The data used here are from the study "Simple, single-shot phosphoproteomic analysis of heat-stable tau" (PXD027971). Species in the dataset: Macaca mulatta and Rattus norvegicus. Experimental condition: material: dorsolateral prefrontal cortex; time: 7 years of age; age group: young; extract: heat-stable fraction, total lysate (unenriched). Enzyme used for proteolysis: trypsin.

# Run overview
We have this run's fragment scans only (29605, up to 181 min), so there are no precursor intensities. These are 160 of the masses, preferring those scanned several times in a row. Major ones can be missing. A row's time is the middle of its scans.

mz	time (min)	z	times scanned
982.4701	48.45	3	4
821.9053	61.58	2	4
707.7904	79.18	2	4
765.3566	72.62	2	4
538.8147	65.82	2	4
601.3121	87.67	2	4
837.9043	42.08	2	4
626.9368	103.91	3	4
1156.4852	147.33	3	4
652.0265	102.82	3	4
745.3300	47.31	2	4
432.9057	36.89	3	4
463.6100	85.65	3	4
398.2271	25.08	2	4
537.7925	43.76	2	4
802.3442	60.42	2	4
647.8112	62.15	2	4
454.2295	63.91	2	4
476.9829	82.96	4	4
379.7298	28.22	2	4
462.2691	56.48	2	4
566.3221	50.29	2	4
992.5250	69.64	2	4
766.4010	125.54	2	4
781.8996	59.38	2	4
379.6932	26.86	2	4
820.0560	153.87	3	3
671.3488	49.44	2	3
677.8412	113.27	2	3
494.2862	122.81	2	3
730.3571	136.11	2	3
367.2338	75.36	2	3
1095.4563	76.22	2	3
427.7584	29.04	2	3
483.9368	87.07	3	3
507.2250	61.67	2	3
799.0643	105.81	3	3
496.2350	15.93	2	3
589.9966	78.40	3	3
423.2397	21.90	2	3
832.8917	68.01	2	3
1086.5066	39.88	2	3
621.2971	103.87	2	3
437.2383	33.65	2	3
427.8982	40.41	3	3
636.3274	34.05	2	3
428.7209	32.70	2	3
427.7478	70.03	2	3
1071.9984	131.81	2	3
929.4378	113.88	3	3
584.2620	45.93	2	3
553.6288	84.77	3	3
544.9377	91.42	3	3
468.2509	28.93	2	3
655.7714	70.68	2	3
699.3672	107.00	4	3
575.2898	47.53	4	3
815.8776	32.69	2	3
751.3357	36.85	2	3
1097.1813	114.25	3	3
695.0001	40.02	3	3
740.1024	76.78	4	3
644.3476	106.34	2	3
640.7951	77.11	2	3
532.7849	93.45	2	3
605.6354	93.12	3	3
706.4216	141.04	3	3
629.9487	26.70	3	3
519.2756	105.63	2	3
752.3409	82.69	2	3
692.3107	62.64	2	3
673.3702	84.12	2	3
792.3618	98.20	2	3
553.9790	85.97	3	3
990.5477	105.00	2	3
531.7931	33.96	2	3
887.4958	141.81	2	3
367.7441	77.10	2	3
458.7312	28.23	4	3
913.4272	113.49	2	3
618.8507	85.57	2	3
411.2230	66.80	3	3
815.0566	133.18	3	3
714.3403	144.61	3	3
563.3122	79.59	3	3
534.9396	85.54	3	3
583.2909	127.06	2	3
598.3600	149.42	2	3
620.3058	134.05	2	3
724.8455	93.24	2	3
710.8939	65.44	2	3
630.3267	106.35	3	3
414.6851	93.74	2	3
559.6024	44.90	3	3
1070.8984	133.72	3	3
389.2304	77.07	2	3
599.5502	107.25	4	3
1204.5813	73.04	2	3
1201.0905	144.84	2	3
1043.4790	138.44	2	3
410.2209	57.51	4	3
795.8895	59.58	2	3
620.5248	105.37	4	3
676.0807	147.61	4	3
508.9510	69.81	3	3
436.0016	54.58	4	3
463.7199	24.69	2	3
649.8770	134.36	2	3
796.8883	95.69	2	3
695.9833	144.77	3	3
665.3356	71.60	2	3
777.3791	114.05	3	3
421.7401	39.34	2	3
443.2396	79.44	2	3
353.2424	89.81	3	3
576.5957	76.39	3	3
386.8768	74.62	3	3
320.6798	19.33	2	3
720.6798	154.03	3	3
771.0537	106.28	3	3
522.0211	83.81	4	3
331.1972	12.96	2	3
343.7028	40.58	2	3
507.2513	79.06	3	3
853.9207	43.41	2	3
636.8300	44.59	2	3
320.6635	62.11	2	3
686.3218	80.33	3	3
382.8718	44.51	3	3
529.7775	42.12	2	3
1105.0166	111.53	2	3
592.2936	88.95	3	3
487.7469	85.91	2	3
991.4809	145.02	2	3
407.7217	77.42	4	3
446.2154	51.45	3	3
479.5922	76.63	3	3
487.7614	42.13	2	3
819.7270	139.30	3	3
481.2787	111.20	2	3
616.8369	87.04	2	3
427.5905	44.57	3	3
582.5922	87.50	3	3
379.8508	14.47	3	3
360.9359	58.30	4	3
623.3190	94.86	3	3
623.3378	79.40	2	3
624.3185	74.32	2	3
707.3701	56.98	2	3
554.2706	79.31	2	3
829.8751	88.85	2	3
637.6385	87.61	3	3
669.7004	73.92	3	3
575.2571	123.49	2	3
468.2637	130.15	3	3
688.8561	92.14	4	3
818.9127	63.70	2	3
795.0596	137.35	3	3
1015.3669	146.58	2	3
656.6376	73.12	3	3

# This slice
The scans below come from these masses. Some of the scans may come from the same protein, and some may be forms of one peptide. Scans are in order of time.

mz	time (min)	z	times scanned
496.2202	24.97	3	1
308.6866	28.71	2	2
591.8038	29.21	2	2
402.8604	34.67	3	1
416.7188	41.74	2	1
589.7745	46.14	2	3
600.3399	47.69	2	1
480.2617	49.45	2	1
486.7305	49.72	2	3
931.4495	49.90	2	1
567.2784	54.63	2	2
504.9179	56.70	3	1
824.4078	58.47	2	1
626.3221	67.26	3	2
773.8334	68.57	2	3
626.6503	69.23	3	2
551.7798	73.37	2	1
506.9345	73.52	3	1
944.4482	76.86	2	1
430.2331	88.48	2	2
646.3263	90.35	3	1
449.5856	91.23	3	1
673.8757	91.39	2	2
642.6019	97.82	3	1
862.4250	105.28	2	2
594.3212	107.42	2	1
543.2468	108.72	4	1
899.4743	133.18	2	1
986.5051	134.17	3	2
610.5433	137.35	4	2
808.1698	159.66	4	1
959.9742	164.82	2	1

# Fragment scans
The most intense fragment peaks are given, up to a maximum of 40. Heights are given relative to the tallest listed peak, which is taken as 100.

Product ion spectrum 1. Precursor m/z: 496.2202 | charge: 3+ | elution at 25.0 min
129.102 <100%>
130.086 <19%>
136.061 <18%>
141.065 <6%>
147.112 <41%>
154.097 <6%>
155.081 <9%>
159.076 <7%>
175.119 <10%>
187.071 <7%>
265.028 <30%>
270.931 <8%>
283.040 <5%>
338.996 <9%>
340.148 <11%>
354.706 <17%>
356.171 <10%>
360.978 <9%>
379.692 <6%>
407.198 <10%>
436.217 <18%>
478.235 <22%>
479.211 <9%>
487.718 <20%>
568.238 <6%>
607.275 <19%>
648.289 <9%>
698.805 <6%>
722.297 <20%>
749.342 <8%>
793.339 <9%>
ID: no confident match

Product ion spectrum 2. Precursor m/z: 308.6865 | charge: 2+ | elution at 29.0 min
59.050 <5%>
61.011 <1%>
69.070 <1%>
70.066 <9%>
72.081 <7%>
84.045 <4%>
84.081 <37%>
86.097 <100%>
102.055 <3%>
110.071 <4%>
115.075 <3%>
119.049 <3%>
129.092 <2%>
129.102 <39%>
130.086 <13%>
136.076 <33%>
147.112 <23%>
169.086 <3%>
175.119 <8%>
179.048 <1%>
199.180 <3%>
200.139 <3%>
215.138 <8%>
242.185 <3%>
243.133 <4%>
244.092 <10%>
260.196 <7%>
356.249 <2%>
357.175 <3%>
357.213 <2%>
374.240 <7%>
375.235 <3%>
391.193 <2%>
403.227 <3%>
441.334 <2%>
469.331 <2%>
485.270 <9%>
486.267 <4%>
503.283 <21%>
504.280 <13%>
ID: no peptide assigned

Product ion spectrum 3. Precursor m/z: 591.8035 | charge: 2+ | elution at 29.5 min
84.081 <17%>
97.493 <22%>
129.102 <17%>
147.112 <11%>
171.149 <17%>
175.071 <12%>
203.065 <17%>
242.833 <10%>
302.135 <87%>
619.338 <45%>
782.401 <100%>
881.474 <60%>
ID: SDVVYTDQKK, 0.99
Source protein: Alpha-1-acid glycoprotein (ORM1, F7H7G9)
Peak identities: 147.112 -> y1; 619.338 -> y5; 782.401 -> y6; 881.474 -> y7; 203.065 -> b2; 302.135 -> b3; 129.102 -> y1-H2O; 175.071 -> a2; 84.081 -> imm K-NH3

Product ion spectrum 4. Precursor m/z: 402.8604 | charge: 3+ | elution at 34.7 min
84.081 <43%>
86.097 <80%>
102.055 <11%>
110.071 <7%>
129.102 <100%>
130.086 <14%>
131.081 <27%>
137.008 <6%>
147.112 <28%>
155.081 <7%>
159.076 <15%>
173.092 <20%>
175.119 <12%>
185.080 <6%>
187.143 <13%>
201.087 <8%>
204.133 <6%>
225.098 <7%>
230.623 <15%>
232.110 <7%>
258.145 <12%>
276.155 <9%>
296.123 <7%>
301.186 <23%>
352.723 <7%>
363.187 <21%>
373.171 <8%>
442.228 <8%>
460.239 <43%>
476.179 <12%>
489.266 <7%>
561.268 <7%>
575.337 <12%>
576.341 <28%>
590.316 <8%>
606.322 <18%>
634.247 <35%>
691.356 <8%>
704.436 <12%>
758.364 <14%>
ID: SACKEDIPSEK, 0.99
Source protein: Astrocytic phosphoprotein PEA-15 (Pea15, Q5U318, Rattus norvegicus)
Peak identities: 147.112 -> y1; 276.155 -> y2; 363.187 -> y3; 460.239 -> y4; 230.623 -> y4++; 159.076 -> b2; 634.247 -> b6; 129.102 -> y1-H2O; 130.086 -> y1-NH3; 258.145 -> y2-H2O; 173.092 -> y3-H2O++; 442.228 -> y4-H2O; 131.081 -> a2; 232.110 -> int(CK); 373.171 -> int(KED); 476.179 -> int(CKED); 84.081 -> imm K-NH3; 86.097 -> imm L/I; 102.055 -> imm E

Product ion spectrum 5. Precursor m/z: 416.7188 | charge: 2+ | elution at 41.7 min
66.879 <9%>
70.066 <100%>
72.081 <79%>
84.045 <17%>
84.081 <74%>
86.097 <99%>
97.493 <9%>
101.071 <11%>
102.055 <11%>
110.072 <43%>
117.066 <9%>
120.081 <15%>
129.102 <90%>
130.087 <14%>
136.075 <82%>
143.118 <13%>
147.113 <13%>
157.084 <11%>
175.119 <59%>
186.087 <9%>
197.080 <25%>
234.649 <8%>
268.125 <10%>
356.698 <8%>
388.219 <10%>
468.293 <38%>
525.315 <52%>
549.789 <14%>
ID: no peptide assigned

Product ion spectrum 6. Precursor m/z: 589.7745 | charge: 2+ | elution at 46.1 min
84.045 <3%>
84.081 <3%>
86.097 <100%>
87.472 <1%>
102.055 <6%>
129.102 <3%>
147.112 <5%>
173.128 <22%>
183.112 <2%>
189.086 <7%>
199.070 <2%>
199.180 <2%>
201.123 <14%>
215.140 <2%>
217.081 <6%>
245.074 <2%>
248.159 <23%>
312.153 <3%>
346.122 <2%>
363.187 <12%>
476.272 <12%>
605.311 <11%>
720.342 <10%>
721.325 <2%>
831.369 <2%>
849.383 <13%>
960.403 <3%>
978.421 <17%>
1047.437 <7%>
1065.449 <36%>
ID: ISEEDELDTK, 0.99
Source protein: Astrocytic phosphoprotein PEA-15 (Pea15, Q5U318, Rattus norvegicus)
Peak identities: 147.112 -> y1; 248.159 -> y2; 363.187 -> y3; 476.272 -> y4; 605.311 -> y5; 720.342 -> y6; 849.383 -> y7; 978.421 -> y8; 1065.449 -> y9; 201.123 -> b2; 129.102 -> y1-H2O; 831.369 -> y7-H2O; 960.403 -> y8-H2O; 1047.437 -> y9-H2O; 183.112 -> b2-H2O; 312.153 -> b3-H2O; 173.128 -> a2; 189.086 -> int(SE-CO); 199.070 -> int(SE-H2O); 217.081 -> int(SE); 245.074 -> int(ED); 346.122 -> int(SEE); 84.045 -> imm E-H2O; 84.081 -> imm K-NH3; 86.097 -> imm L/I; 102.055 -> imm E

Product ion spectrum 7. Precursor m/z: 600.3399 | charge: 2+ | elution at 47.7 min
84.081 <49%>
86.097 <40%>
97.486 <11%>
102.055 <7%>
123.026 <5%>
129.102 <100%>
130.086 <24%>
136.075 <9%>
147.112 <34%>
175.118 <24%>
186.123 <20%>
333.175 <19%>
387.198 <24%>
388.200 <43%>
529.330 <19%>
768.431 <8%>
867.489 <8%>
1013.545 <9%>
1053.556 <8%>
ID: unassigned

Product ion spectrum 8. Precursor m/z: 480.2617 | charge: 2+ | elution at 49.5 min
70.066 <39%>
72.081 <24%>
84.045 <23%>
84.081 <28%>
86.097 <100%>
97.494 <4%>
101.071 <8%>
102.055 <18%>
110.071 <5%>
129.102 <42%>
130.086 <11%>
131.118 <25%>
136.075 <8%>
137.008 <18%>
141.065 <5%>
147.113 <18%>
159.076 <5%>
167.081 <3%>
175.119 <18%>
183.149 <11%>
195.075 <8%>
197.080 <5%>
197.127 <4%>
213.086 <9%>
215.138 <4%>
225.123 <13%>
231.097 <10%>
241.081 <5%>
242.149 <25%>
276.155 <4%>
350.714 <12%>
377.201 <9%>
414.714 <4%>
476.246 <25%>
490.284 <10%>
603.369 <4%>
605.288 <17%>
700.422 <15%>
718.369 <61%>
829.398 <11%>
ID: LQLEATER, 0.80
Source protein: Plectin (PLEC, F7ABN9), if the peptide is right
Peak identities: 175.119 -> y1; 476.246 -> y4; 605.288 -> y5; 718.369 -> y6; 242.149 -> b2; 829.398 -> y7-NH3; 414.714 -> y7-H2O++; 225.123 -> b2-NH3; 213.086 -> int(TE-H2O); 231.097 -> int(TE); 84.045 -> imm E-H2O; 86.097 -> imm L/I; 101.071 -> imm Q; 102.055 -> imm E

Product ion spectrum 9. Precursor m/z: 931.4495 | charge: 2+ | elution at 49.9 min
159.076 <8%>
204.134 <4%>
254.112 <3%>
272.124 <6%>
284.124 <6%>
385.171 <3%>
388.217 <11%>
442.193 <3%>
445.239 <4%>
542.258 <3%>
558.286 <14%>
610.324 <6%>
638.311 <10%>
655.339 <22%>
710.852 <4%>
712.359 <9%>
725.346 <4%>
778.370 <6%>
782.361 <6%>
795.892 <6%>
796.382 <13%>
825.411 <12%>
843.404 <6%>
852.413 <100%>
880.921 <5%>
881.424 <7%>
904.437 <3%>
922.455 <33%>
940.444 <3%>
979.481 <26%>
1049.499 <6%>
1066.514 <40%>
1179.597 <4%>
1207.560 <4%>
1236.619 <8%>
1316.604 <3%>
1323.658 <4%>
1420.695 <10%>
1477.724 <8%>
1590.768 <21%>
ID: TGP(ox)P(ox)GPSGISGPP(ox)GPP(ox)GPSGK, 0.90
Source protein: Collagen alpha-2(I) chain (COL1A2, H9Z2D1)
Peak identities: 204.134 -> y2; 388.217 -> y4; 445.239 -> y5; 558.286 -> y6; 655.339 -> y7; 712.359 -> y8; 825.411 -> y9; 922.455 -> y10; 979.481 -> y11; 1066.514 -> y12; 1179.597 -> y13; 1236.619 -> y14; 1323.658 -> y15; 1420.695 -> y16; 710.852 -> y16++; 1477.724 -> y17; 1590.768 -> y18; 795.892 -> y18++; 852.413 -> y19++; 880.921 -> y20++; 159.076 -> b2; 272.124 -> b3; 385.171 -> b4; 442.193 -> b5; 796.382 -> b9; 940.444 -> b11; 1207.560 -> b14; 638.311 -> y7-NH3; 1049.499 -> y12-NH3; 843.404 -> y19-H2O++; 254.112 -> b3-H2O; 778.370 -> b9-H2O; 284.124 -> int(GP(ox)P(ox)); 881.424 -> y20++ isotope

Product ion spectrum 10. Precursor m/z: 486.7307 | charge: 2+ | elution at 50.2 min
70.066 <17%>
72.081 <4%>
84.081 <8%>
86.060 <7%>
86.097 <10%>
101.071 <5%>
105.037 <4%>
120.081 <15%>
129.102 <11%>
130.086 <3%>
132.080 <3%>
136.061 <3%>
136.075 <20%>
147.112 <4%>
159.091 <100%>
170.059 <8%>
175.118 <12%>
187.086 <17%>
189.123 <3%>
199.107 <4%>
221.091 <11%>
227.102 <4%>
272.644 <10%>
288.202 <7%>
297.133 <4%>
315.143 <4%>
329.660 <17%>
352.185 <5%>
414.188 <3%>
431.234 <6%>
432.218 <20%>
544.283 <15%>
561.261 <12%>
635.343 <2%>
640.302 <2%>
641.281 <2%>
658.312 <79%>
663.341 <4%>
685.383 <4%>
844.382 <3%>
ID: GAWPEGAER, 0.99
Source protein: Microtubule associated protein 1A (EGK_17426, G7MX09)
Peak identities: 175.118 -> y1; 432.218 -> y4; 561.261 -> y5; 658.312 -> y6; 329.660 -> y6++; 315.143 -> b3; 640.302 -> y6-H2O; 641.281 -> y6-NH3; 414.188 -> y7-NH3++; 297.133 -> b3-H2O; 101.071 -> a2; 199.107 -> int(PE-CO); 227.102 -> int(PE); 70.066 -> imm P; 159.091 -> imm W

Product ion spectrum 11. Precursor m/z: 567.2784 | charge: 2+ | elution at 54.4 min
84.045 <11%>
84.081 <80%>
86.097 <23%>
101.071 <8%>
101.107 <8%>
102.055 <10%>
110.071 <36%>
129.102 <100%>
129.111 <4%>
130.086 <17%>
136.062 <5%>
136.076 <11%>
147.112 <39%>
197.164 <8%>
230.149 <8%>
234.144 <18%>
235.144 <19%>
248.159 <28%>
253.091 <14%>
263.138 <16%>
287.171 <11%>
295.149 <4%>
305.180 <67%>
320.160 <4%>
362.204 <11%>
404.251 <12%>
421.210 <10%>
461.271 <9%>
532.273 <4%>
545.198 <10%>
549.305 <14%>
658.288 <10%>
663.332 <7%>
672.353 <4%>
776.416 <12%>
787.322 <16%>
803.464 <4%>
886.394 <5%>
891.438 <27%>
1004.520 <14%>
ID: HDEYLEVTK, 0.99
Source protein: Microtubule associated protein 1A (EGK_17426, G7MX09)
Peak identities: 147.112 -> y1; 248.159 -> y2; 253.091 -> b2; 545.198 -> b4; 787.322 -> b6; 886.394 -> b7; 129.102 -> y1-H2O; 130.086 -> y1-NH3; 230.149 -> y2-H2O; 84.045 -> imm E-H2O; 84.081 -> imm K-NH3; 86.097 -> imm L/I; 101.107 -> imm K; 102.055 -> imm E; 110.071 -> imm H; 136.076 -> imm Y

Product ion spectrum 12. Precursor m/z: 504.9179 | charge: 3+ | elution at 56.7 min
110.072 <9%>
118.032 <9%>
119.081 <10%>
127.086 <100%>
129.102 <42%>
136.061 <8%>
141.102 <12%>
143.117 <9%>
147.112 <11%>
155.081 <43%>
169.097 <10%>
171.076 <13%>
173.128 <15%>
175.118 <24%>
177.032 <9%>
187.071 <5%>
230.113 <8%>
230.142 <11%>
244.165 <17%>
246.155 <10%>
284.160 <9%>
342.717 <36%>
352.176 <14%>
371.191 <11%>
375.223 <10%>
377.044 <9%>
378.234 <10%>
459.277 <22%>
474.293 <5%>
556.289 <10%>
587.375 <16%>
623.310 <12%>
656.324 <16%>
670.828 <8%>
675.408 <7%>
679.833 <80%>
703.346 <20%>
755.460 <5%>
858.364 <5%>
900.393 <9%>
ID: unidentified

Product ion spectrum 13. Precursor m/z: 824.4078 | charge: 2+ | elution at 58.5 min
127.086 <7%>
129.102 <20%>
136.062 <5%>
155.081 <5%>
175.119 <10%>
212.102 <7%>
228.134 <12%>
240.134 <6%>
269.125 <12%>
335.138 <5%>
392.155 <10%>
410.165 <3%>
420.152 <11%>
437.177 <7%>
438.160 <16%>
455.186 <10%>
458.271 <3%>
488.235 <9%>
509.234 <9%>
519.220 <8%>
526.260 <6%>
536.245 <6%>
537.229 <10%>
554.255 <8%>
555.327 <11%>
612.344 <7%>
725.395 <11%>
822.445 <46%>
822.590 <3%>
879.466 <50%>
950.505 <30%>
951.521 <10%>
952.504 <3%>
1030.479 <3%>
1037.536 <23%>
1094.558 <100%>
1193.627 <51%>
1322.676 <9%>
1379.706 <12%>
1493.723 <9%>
ID: GPNGEVGSAGPP(ox)GPP(ox)GLR, 0.75
Source protein: Collagen alpha-2(I) chain (COL1A2, H9Z2D1), if the peptide is right
Peak identities: 175.119 -> y1; 458.271 -> y4; 555.327 -> y5; 612.344 -> y6; 725.395 -> y7; 822.445 -> y8; 879.466 -> y9; 950.505 -> y10; 1037.536 -> y11; 1094.558 -> y12; 1193.627 -> y13; 1322.676 -> y14; 1493.723 -> y16; 155.081 -> b2; 269.125 -> b3; 455.186 -> b5; 554.255 -> b6; 437.177 -> b5-H2O; 438.160 -> b5-NH3; 536.245 -> b6-H2O; 537.229 -> b6-NH3; 127.086 -> a2; 526.260 -> a6; 212.102 -> int(PN)

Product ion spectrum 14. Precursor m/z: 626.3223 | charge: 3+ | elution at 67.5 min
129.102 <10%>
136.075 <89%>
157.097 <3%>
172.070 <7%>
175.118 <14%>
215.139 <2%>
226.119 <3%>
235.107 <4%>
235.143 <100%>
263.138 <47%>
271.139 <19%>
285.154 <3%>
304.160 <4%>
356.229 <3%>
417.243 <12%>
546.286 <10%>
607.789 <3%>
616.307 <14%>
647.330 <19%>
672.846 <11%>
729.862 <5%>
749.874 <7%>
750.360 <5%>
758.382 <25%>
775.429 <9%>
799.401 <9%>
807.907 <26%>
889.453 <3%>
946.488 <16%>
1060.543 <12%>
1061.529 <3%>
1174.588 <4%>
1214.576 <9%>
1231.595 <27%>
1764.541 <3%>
ID: VYVGNLGNNGNKTELER, 0.99
Source protein: RRM domain-containing protein (A0A5F7ZPQ2)
Peak identities: 175.118 -> y1; 304.160 -> y2; 417.243 -> y3; 546.286 -> y4; 647.330 -> y5; 775.429 -> y6; 946.488 -> y8; 1060.543 -> y9; 1174.588 -> y10; 1231.595 -> y11; 616.307 -> y11++; 672.846 -> y12++; 729.862 -> y13++; 758.382 -> y14++; 807.907 -> y15++; 889.453 -> y16++; 263.138 -> b2; 1214.576 -> y11-NH3; 607.789 -> y11-NH3++; 749.874 -> y14-NH3++; 799.401 -> b8-H2O; 235.143 -> a2; 129.102 -> int(VG-CO); 157.097 -> int(VG); 172.070 -> int(GN); 271.139 -> int(VGN); 285.154 -> int(GNL); 136.075 -> imm Y

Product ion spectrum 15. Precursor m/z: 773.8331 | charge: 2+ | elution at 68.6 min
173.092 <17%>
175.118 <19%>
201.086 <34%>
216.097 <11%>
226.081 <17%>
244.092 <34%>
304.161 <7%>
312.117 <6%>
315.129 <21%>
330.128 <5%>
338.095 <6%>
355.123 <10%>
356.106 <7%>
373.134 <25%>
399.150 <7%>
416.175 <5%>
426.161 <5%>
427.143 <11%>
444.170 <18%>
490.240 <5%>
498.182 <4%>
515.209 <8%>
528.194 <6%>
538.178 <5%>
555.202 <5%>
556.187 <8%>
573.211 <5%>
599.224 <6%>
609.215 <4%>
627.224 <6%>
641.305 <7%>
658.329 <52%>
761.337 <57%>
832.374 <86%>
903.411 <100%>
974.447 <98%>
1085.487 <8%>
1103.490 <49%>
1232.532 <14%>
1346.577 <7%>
ID: AENEEAAACPAWER, 0.99
Source protein: Microtubule associated protein 1A (EGK_17426, G7MX09)
Peak identities: 175.118 -> y1; 304.161 -> y2; 490.240 -> y3; 658.329 -> y5; 761.337 -> y6; 832.374 -> y7; 903.411 -> y8; 974.447 -> y9; 1103.490 -> y10; 1232.532 -> y11; 1346.577 -> y12; 201.086 -> b2; 315.129 -> b3; 444.170 -> b4; 573.211 -> b5; 641.305 -> y5-NH3; 1085.487 -> y10-H2O; 426.161 -> b4-H2O; 427.143 -> b4-NH3; 555.202 -> b5-H2O; 556.187 -> b5-NH3; 627.224 -> b6-NH3; 173.092 -> a2; 416.175 -> a4; 216.097 -> int(EN-CO); 226.081 -> int(EN-H2O); 244.092 -> int(EN); 312.117 -> int(EEA-H2O); 330.128 -> int(EEA); 355.123 -> int(ENE-H2O); 373.134 -> int(ENE)

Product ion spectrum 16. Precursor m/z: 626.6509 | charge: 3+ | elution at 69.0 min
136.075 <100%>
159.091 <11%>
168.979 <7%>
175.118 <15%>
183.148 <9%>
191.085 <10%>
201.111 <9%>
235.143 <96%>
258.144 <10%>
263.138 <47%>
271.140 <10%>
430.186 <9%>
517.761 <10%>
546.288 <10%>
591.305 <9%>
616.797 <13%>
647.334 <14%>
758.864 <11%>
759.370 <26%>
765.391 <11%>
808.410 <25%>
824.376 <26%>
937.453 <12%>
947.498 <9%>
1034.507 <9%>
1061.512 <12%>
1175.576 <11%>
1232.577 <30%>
Relative to scan 14, the neutral mass is about 0.99 Da heavier. The peaks in common include that scan's b2, y1, y4 and y5. Shifted by that mass, divided by the ion's charge: scan 14's y9 to 1061.512, y10 to 1175.576, y11 to 1232.577, y11++ to 616.797, y14++ to 758.864.
ID: VYVGNLGNN(deam)GNKTELER, 0.80; alternatively VYVGNLGNNGN(deam)KTELER, 0.15
Too few site-determining ions to place the modification firmly.
Source protein: RRM domain-containing protein (A0A5F7ZPQ2)
Peak identities (best match): 175.118 -> y1; 546.288 -> y4; 647.334 -> y5; 1061.512 -> y9; 1175.576 -> y10; 1232.577 -> y11; 616.797 -> y11++; 758.864 -> y14++; 808.410 -> y15++; 263.138 -> b2; 235.143 -> a2; 271.140 -> int(VGN); 136.075 -> imm Y

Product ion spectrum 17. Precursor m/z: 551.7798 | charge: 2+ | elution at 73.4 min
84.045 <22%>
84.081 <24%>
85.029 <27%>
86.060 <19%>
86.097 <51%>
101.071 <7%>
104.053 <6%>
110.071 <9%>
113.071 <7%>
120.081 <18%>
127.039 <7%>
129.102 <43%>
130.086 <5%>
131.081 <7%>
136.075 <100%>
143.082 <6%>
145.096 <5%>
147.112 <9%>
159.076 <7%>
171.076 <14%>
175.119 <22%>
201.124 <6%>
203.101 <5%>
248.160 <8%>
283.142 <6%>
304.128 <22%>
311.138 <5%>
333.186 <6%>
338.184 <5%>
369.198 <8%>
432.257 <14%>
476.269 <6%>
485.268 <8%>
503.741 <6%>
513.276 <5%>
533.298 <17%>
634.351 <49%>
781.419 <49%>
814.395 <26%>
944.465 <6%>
ID: GTYFTTVTGR, 0.99
Source protein: Apolipoprotein(a) (LPA, P14417)
Peak identities: 175.119 -> y1; 333.186 -> y3; 432.257 -> y4; 533.298 -> y5; 634.351 -> y6; 781.419 -> y7; 944.465 -> y8; 159.076 -> b2; 304.128 -> b3-H2O; 131.081 -> a2; 201.124 -> int(TV); 203.101 -> int(TT); 283.142 -> int(YF-CO); 311.138 -> int(YF); 120.081 -> imm F; 136.075 -> imm Y

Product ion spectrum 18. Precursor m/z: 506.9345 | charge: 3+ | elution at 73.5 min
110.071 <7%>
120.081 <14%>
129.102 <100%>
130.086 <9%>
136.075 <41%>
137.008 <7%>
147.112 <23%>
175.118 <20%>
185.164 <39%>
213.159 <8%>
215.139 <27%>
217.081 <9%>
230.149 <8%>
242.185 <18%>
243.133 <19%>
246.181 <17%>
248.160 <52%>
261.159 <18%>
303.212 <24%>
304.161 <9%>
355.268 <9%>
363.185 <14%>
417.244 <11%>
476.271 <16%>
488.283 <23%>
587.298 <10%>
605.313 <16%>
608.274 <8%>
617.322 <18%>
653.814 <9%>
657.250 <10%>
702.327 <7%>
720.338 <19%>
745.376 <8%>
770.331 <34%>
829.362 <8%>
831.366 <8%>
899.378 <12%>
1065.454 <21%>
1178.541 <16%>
Compared with scan 6, the neutral mass is about 340.25 Da heavier. Recurring here: that scan's y1, y2, y3, y4, y5, y6 and y9.
ID: VLKISEEDELDTK, 0.99
Source protein: Astrocytic phosphoprotein PEA-15 (Pea15, Q5U318, Rattus norvegicus)
Peak identities: 147.112 -> y1; 248.160 -> y2; 363.185 -> y3; 476.271 -> y4; 605.313 -> y5; 720.338 -> y6; 1065.454 -> y9; 1178.541 -> y10; 653.814 -> y11++; 213.159 -> b2; 129.102 -> y1-H2O; 130.086 -> y1-NH3; 230.149 -> y2-H2O; 587.298 -> y5-H2O; 702.327 -> y6-H2O; 831.366 -> y7-H2O; 185.164 -> a2; 355.268 -> int(LKI)

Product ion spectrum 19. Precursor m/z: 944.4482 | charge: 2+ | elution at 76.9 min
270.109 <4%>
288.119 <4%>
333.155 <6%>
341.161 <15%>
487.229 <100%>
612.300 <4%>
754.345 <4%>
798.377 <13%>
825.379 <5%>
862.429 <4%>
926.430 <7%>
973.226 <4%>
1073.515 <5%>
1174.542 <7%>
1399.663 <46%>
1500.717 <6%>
ID: GTEVTPQTFTAGSQGSYR as its M+1 isotope, 0.90
Source protein: Serine/threonine-protein kinase LMTK2 (LMTK2, H9Z6F5)
Peak identities: 754.345 -> y7; 825.379 -> y8; 926.430 -> y9; 1073.515 -> y10; 1174.542 -> y11; 1399.663 -> y13; 1500.717 -> y14; 288.119 -> b3; 270.109 -> b3-H2O

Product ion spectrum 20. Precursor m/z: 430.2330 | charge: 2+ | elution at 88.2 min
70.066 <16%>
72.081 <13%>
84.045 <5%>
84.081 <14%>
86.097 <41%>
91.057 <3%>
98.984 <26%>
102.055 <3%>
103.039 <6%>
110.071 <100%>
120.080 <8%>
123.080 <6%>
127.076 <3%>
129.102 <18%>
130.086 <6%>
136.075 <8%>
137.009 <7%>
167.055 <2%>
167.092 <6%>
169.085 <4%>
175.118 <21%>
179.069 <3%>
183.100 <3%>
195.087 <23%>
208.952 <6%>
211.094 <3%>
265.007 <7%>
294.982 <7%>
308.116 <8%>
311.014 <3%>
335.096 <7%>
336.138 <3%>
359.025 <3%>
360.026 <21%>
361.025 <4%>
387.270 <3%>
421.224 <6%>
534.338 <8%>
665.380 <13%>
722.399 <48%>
ID: HGMFLVR, 0.99
Source protein: Crk-like protein (CRKL, F6VK11)
Peak identities: 175.118 -> y1; 387.270 -> y3; 534.338 -> y4; 665.380 -> y5; 722.399 -> y6; 195.087 -> b2; 308.116 -> b3-H2O; 167.092 -> a2; 421.224 -> parent-H2O++; 336.138 -> int(GMF); 72.081 -> imm V; 86.097 -> imm L/I; 110.071 -> imm H; 120.080 -> imm F

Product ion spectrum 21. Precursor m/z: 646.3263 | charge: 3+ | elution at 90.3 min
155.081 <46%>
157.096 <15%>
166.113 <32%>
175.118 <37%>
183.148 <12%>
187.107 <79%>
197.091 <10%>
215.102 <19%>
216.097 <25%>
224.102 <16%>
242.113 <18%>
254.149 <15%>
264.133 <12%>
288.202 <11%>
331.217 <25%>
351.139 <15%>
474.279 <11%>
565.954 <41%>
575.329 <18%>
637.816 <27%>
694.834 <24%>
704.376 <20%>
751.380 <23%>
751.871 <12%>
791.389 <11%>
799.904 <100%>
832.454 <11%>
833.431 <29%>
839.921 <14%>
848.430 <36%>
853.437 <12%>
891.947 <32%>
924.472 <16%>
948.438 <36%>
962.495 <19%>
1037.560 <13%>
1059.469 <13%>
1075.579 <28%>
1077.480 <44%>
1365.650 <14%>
ID: GPSPPLNGNILSC(cam)SPDRR, 0.90
Source protein: Microtubule associated protein 1A (EGK_17426, G7MX09)
Peak identities: 175.118 -> y1; 331.217 -> y2; 166.113 -> y2++; 637.816 -> y11++; 694.834 -> y12++; 751.380 -> y13++; 799.904 -> y14++; 848.430 -> y15++; 565.954 -> y15+++; 891.947 -> y16++; 155.081 -> b2; 242.113 -> b3; 791.389 -> y14-NH3++; 839.921 -> y15-NH3++; 224.102 -> b3-H2O
Probably co-isolated: DVEDEETWIR (2+, m/z 646.29): 215.102 -> b2; 288.202 -> y2; 474.279 -> y3; 575.329 -> y4; 948.438 -> y7; 1077.480 -> y8

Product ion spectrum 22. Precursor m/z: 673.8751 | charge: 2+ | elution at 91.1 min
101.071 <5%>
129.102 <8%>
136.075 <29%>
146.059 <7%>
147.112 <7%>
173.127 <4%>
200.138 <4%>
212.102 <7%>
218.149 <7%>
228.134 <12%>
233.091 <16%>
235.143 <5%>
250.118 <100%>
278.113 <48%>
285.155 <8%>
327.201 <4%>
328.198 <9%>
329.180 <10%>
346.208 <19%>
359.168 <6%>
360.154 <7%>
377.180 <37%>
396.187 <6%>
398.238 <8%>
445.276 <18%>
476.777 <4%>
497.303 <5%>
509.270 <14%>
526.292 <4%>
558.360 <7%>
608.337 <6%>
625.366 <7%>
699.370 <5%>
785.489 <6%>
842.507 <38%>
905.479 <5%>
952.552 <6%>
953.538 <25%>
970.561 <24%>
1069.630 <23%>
ID: NYVQGINLVQAK, 0.99
Source protein: Mitochondrial dicarboxylate carrier (SLC25A10, F7H0R4)
Peak identities: 147.112 -> y1; 218.149 -> y2; 346.208 -> y3; 445.276 -> y4; 558.360 -> y5; 785.489 -> y7; 842.507 -> y8; 970.561 -> y9; 1069.630 -> y10; 278.113 -> b2; 377.180 -> b3; 129.102 -> y1-H2O; 200.138 -> y2-H2O; 328.198 -> y3-H2O; 329.180 -> y3-NH3; 953.538 -> y9-NH3; 608.337 -> y11-NH3++; 359.168 -> b3-H2O; 360.154 -> b3-NH3; 250.118 -> a2; 228.134 -> int(VQ); 285.155 -> int(VQG); 327.201 -> int(NLV); 398.238 -> int(VQGI); 101.071 -> imm Q; 136.075 -> imm Y

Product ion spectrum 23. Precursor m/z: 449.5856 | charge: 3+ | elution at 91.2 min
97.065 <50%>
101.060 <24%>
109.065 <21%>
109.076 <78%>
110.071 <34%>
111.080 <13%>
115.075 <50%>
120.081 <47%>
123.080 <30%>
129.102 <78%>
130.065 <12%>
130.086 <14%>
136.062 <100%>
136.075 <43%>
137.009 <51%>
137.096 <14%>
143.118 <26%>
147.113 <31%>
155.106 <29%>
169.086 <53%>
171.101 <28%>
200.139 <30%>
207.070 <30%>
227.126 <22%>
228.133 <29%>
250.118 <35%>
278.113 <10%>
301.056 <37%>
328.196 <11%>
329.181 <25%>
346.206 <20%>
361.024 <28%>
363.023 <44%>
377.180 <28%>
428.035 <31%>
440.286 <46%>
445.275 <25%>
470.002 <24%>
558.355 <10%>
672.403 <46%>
The same neutral mass as scan 22, at another charge and at about the same time. The peaks in common include scan 22's b2, b3, y1, y3, y4 and y5.
ID: NYVQGINLVQAK, 0.99
Source protein: Mitochondrial dicarboxylate carrier (SLC25A10, F7H0R4)
Peak identities: 147.113 -> y1; 346.206 -> y3; 445.275 -> y4; 558.355 -> y5; 672.403 -> y6; 278.113 -> b2; 377.180 -> b3; 129.102 -> y1-H2O; 130.086 -> y1-NH3; 200.139 -> y2-H2O; 329.181 -> y3-NH3; 328.196 -> y6-NH3++; 250.118 -> a2; 440.286 -> int(INLV); 136.075 -> imm Y

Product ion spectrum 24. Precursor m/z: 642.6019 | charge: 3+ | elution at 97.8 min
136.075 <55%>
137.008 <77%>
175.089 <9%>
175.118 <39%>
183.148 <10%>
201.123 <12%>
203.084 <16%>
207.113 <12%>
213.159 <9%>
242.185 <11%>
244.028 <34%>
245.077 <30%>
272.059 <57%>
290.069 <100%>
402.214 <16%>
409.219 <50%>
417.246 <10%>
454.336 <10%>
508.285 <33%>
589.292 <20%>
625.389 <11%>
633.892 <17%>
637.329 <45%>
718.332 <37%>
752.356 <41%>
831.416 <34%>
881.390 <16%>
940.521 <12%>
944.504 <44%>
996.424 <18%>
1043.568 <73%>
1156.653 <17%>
ID: AMYDYSAQDEDEVSFR, 0.99
Source protein: LIM and SH3 domain protein 1 (NEBL, A0A1D5RAK7)
Peak identities: 175.118 -> y1; 409.219 -> y3; 508.285 -> y4; 637.329 -> y5; 752.356 -> y6; 881.390 -> y7; 996.424 -> y8; 203.084 -> b2; 175.089 -> a2; 136.075 -> imm Y

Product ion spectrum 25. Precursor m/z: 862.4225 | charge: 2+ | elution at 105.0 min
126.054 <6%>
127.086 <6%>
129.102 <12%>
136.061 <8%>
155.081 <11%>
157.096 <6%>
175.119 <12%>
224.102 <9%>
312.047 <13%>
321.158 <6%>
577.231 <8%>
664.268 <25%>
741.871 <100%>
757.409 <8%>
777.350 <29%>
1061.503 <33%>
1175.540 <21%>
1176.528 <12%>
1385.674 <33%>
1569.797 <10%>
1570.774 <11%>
Against scan 21, this peptide measures about 213.13 Da lighter. The peaks in common include that scan's b2 and y1. Shifted by that mass, divided by the ion's charge: that scan's y15++ to 741.871 (y14++ here).
ID: GPSPPLNGNILSCSPDR, 0.99
Source protein: Microtubule associated protein 1A (EGK_17426, G7MX09)
Peak identities: 175.119 -> y1; 577.231 -> y5; 664.268 -> y6; 777.350 -> y7; 1061.503 -> y10; 1175.540 -> y11; 1385.674 -> y13; 741.871 -> y14++; 155.081 -> b2; 224.102 -> b3-H2O; 321.158 -> b4-H2O; 127.086 -> a2

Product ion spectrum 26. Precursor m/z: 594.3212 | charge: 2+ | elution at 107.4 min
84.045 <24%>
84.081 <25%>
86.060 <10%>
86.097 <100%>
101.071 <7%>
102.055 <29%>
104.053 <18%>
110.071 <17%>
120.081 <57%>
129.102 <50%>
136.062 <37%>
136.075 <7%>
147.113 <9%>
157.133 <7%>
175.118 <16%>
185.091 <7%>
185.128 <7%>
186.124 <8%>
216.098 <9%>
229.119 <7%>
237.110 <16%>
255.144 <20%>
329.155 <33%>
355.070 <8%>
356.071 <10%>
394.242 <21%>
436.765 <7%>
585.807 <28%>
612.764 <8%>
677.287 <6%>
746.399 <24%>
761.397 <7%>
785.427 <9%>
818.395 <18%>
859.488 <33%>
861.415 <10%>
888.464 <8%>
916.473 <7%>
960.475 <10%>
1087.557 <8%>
ID: RGDLPFVMPR, 0.99
Source protein: Myosin-9 (MYH9, A0A1D5R5P8)
Peak identities: 175.118 -> y1; 746.399 -> y6; 859.488 -> y7; 329.155 -> b3; 785.427 -> b7; 916.473 -> b8; 255.144 -> y2-NH3; 585.807 -> parent-NH3++; 229.119 -> int(DL); 86.097 -> imm L/I; 104.053 -> imm M; 120.081 -> imm F

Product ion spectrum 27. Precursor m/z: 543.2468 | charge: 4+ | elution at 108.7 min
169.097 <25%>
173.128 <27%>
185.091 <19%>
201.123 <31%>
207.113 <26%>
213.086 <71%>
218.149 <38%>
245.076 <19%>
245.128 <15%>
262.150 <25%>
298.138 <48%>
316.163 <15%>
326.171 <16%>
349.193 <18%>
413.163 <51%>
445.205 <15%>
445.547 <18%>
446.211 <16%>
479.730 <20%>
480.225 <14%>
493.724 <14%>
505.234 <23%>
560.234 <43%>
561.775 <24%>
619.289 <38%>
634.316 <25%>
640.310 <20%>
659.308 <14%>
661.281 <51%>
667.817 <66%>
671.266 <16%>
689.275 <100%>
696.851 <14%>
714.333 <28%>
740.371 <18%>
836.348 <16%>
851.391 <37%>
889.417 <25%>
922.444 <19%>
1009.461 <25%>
ID: FPAEDEFPDLSAHNNHMAK, 0.95
Source protein: Creatine kinase B-type (CKB, A0A1D5RHN0)
Peak identities: 218.149 -> y2; 349.193 -> y3; 714.333 -> y6; 851.391 -> y7; 1009.461 -> y9; 505.234 -> y9++; 561.775 -> y10++; 619.289 -> y11++; 667.817 -> y12++; 445.547 -> y12+++; 245.128 -> b2; 316.163 -> b3; 445.205 -> b4; 560.234 -> b5; 689.275 -> b6; 836.348 -> b7; 201.123 -> y2-NH3; 659.308 -> y12-NH3++; 671.266 -> b6-H2O; 661.281 -> a6; 169.097 -> int(PA); 185.091 -> int(PD-CO); 213.086 -> int(PD); 245.076 -> int(ED); 298.138 -> int(PAE); 326.171 -> int(PDL); 413.163 -> int(PAED)

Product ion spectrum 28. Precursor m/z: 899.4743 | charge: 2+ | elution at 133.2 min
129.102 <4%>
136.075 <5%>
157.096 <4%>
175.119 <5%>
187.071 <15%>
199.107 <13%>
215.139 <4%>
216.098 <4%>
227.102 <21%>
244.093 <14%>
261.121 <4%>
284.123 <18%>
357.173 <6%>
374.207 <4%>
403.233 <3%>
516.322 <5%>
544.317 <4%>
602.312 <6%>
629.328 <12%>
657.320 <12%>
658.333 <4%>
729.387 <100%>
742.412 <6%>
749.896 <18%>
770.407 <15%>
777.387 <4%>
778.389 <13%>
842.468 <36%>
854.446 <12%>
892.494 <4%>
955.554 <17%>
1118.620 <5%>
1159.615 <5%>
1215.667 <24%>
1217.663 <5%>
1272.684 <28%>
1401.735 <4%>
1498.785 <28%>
ID: DALPEGPYLLPSGALER, 0.99
Source protein: Seizure 6-like protein (SEZ6L, A0A1D5R0V5)
Peak identities: 175.119 -> y1; 729.387 -> y7; 842.468 -> y8; 955.554 -> y9; 1118.620 -> y10; 1215.667 -> y11; 1272.684 -> y12; 1401.735 -> y13; 1498.785 -> y14; 749.896 -> y14++; 187.071 -> b2; 199.107 -> int(PE-CO); 216.098 -> int(SGA); 227.102 -> int(PE); 261.121 -> int(PY); 284.123 -> int(PEG); 374.207 -> int(PYL); 657.320 -> int(PEGPYL); 136.075 -> imm Y

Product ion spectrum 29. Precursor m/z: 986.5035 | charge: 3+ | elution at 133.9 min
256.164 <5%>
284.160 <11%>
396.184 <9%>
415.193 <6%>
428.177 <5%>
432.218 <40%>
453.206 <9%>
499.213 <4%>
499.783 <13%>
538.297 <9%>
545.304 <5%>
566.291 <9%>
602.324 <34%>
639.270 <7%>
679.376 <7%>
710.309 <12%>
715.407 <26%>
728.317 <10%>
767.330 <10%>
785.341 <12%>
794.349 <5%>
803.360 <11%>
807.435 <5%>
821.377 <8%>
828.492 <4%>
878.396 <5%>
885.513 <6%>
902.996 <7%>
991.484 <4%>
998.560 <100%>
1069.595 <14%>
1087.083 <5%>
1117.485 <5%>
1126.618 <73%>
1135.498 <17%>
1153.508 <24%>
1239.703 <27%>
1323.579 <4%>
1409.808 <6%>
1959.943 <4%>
ID: unassigned

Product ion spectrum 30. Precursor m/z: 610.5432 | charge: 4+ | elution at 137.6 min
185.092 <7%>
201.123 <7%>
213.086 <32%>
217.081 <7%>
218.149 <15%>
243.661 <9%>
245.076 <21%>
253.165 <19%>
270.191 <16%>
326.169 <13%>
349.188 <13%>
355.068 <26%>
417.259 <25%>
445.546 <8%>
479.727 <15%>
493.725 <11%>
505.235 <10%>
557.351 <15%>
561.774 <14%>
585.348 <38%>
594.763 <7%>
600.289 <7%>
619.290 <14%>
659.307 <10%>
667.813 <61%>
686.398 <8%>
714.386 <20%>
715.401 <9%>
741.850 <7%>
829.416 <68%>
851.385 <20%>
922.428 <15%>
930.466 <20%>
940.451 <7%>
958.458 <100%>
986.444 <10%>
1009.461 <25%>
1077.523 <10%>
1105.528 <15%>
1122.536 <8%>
Compared with scan 27, the neutral mass is about 269.19 Da heavier. Shared peaks include scan 27's y3, y7, y9, y9++, y10++, y11++, y12++ and y12+++. Shifted by that mass: scan 27's b3 to 585.348 (b5 here), b4 to 714.386 (b6 here), b5 to 829.416 (b7 here), b6 to 958.458 (b8 here), b7 to 1105.528 (b9 here).
ID: LRFPAEDEFPDLSAHNNHMAK, 0.99
Source protein: Creatine kinase B-type (CKB, A0A1D5RHN0)
Peak identities: 218.149 -> y2; 349.188 -> y3; 600.289 -> y5; 851.385 -> y7; 922.428 -> y8; 1009.461 -> y9; 505.235 -> y9++; 1122.536 -> y10; 561.774 -> y10++; 619.290 -> y11++; 667.813 -> y12++; 445.546 -> y12+++; 270.191 -> b2; 417.259 -> b3; 585.348 -> b5; 714.386 -> b6; 829.416 -> b7; 958.458 -> b8; 479.727 -> b8++; 1105.528 -> b9; 659.307 -> b11++; 201.123 -> y2-NH3; 253.165 -> b2-NH3; 940.451 -> b8-H2O; 557.351 -> a5; 686.398 -> a6; 930.466 -> a8; 185.092 -> int(PD-CO); 213.086 -> int(PD); 217.081 -> int(ED-CO); 245.076 -> int(ED); 326.169 -> int(PDL)

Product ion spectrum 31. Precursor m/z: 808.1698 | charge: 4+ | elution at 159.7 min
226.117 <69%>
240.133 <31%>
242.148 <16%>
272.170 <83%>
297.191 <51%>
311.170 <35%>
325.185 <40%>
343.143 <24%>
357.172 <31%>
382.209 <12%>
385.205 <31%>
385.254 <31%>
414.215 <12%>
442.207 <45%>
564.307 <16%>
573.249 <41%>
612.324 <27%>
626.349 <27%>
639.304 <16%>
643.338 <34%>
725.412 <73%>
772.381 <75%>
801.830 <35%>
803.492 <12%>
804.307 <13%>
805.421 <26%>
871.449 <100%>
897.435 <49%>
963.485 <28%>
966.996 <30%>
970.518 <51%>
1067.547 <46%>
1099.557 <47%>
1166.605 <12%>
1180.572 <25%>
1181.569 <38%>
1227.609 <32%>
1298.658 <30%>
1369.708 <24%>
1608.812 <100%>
ID: IQDVGLVPMGGVMPGAVPAAAAQEVVEEEIPR, 0.99
Source protein: Mitochondrial dicarboxylate carrier (SLC25A10, F7H0R4)
Peak identities: 272.170 -> y2; 385.254 -> y3; 643.338 -> y5; 772.381 -> y6; 871.449 -> y7; 970.518 -> y8; 1099.557 -> y9; 1227.609 -> y10; 1298.658 -> y11; 1369.708 -> y12; 1608.812 -> y15; 966.996 -> y19++; 242.148 -> b2; 357.172 -> b3; 626.349 -> b6; 725.412 -> b7; 1067.547 -> b11; 1166.605 -> b12; 226.117 -> int(PGA); 240.133 -> int(PAA); 311.170 -> int(PAAA); 325.185 -> int(PGAV); 343.143 -> int(PMGG); 382.209 -> int(PAAAA); 385.205 -> int(DVGL); 442.207 -> int(PMGGV); 573.249 -> int(PMGGVM)

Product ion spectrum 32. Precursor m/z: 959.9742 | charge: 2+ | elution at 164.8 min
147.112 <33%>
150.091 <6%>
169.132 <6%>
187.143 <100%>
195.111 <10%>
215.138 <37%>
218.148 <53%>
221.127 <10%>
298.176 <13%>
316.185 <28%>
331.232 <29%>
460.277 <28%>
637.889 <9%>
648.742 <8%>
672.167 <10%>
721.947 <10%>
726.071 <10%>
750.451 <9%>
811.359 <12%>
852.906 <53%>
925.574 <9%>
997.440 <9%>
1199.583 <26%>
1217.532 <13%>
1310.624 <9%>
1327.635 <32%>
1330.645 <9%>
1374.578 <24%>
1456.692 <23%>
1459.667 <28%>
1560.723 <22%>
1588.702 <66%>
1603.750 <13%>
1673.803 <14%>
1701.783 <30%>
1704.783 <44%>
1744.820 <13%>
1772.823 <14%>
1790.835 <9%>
ID: TITFEQFQEALEELAK + a sodium ion in place of a proton (+21.982 Da) (site open), 0.90
Source protein: Tubulin polymerization-promoting protein (TPPP, F6YD17)
Peak identities: 147.112 -> y1; 218.148 -> y2; 331.232 -> y3; 460.277 -> y4; 1199.583 -> y10; 1327.635 -> y11; 1456.692 -> y12; 1603.750 -> y13; 1704.783 -> y14; 852.906 -> y14++; 215.138 -> b2; 316.185 -> b3; 1217.532 -> b10; 1459.667 -> b12; 1588.702 -> b13; 1701.783 -> b14; 1772.823 -> b15; 1310.624 -> y11-NH3; 298.176 -> b3-H2O; 187.143 -> a2; 1673.803 -> a14; 1744.820 -> a15

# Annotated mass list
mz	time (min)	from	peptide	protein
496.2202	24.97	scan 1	no label	-
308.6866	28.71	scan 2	no label	-
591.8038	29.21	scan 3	SDVVYTDQKK	ORM1
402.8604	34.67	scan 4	SACKEDIPSEK	Pea15
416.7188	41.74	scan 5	no label	-
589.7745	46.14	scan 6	ISEEDELDTK	Pea15
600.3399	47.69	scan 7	no label	-
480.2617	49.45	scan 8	LQLEATER (uncertain)	PLEC, if the peptide is right
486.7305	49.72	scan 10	GAWPEGAER	Microtubule associated protein 1A (G7MX09)
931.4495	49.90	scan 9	TGP(ox)P(ox)GPSGISGPP(ox)GPP(ox)GPSGK	COL1A2
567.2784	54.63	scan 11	HDEYLEVTK	Microtubule associated protein 1A (G7MX09)
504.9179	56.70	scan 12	no label	-
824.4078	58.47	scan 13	GPNGEVGSAGPP(ox)GPP(ox)GLR (uncertain)	COL1A2, if the peptide is right
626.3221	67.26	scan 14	VYVGNLGNNGNKTELER	RRM domain-containing protein (A0A5F7ZPQ2)
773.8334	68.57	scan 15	AENEEAAACPAWER	Microtubule associated protein 1A (G7MX09)
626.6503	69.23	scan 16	VYVGNLGNN(deam)GNKTELER (site uncertain)	RRM domain-containing protein (A0A5F7ZPQ2)
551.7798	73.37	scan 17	GTYFTTVTGR	LPA
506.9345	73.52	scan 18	VLKISEEDELDTK	Pea15
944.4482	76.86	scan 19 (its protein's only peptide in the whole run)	GTEVTPQTFTAGSQGSYR as its M+1 isotope	LMTK2 (rests on one peptide)
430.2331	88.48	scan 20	HGMFLVR	CRKL
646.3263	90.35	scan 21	GPSPPLNGNILSC(cam)SPDRR	Microtubule associated protein 1A (G7MX09)
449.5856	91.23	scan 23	NYVQGINLVQAK	SLC25A10
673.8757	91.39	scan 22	NYVQGINLVQAK	SLC25A10
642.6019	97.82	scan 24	AMYDYSAQDEDEVSFR	NEBL
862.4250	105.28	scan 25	GPSPPLNGNILSCSPDR	Microtubule associated protein 1A (G7MX09)
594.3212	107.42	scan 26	RGDLPFVMPR	MYH9
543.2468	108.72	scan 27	FPAEDEFPDLSAHNNHMAK	CKB
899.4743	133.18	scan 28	DALPEGPYLLPSGALER	SEZ6L
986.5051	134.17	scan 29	no label	-
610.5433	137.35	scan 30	LRFPAEDEFPDLSAHNNHMAK	CKB
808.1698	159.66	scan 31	IQDVGLVPMGGVMPGAVPAAAAQEVVEEEIPR	SLC25A10
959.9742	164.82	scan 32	TITFEQFQEALEELAK, carrying a sodium ion in place of a proton (+21.982 Da) at an undetermined site	TPPP

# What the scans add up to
- Scans 4, 6 and 18: 3 peptides of Astrocytic phosphoprotein PEA-15 (Pea15, Q5U318, Rattus norvegicus). These scans cover residues 25-35 and 86-98 of its 130 residues.
- Scans 10, 11, 15, 21 and 25: 5 peptides of Microtubule associated protein 1A (EGK_17426, G7MX09). These scans cover residues 2353-2370, 2495-2503 and 2658-2680 of its 2992 residues.
- Scans 22, 23 and 31: 2 peptides of Mitochondrial dicarboxylate carrier (SLC25A10, F7H0R4). These scans cover residues 92-123 and 151-162 of its 442 residues.
- Scans 27 and 30: 2 peptides of Creatine kinase B-type (CKB, A0A1D5RHN0). These scans cover residues 24-44 of its 393 residues.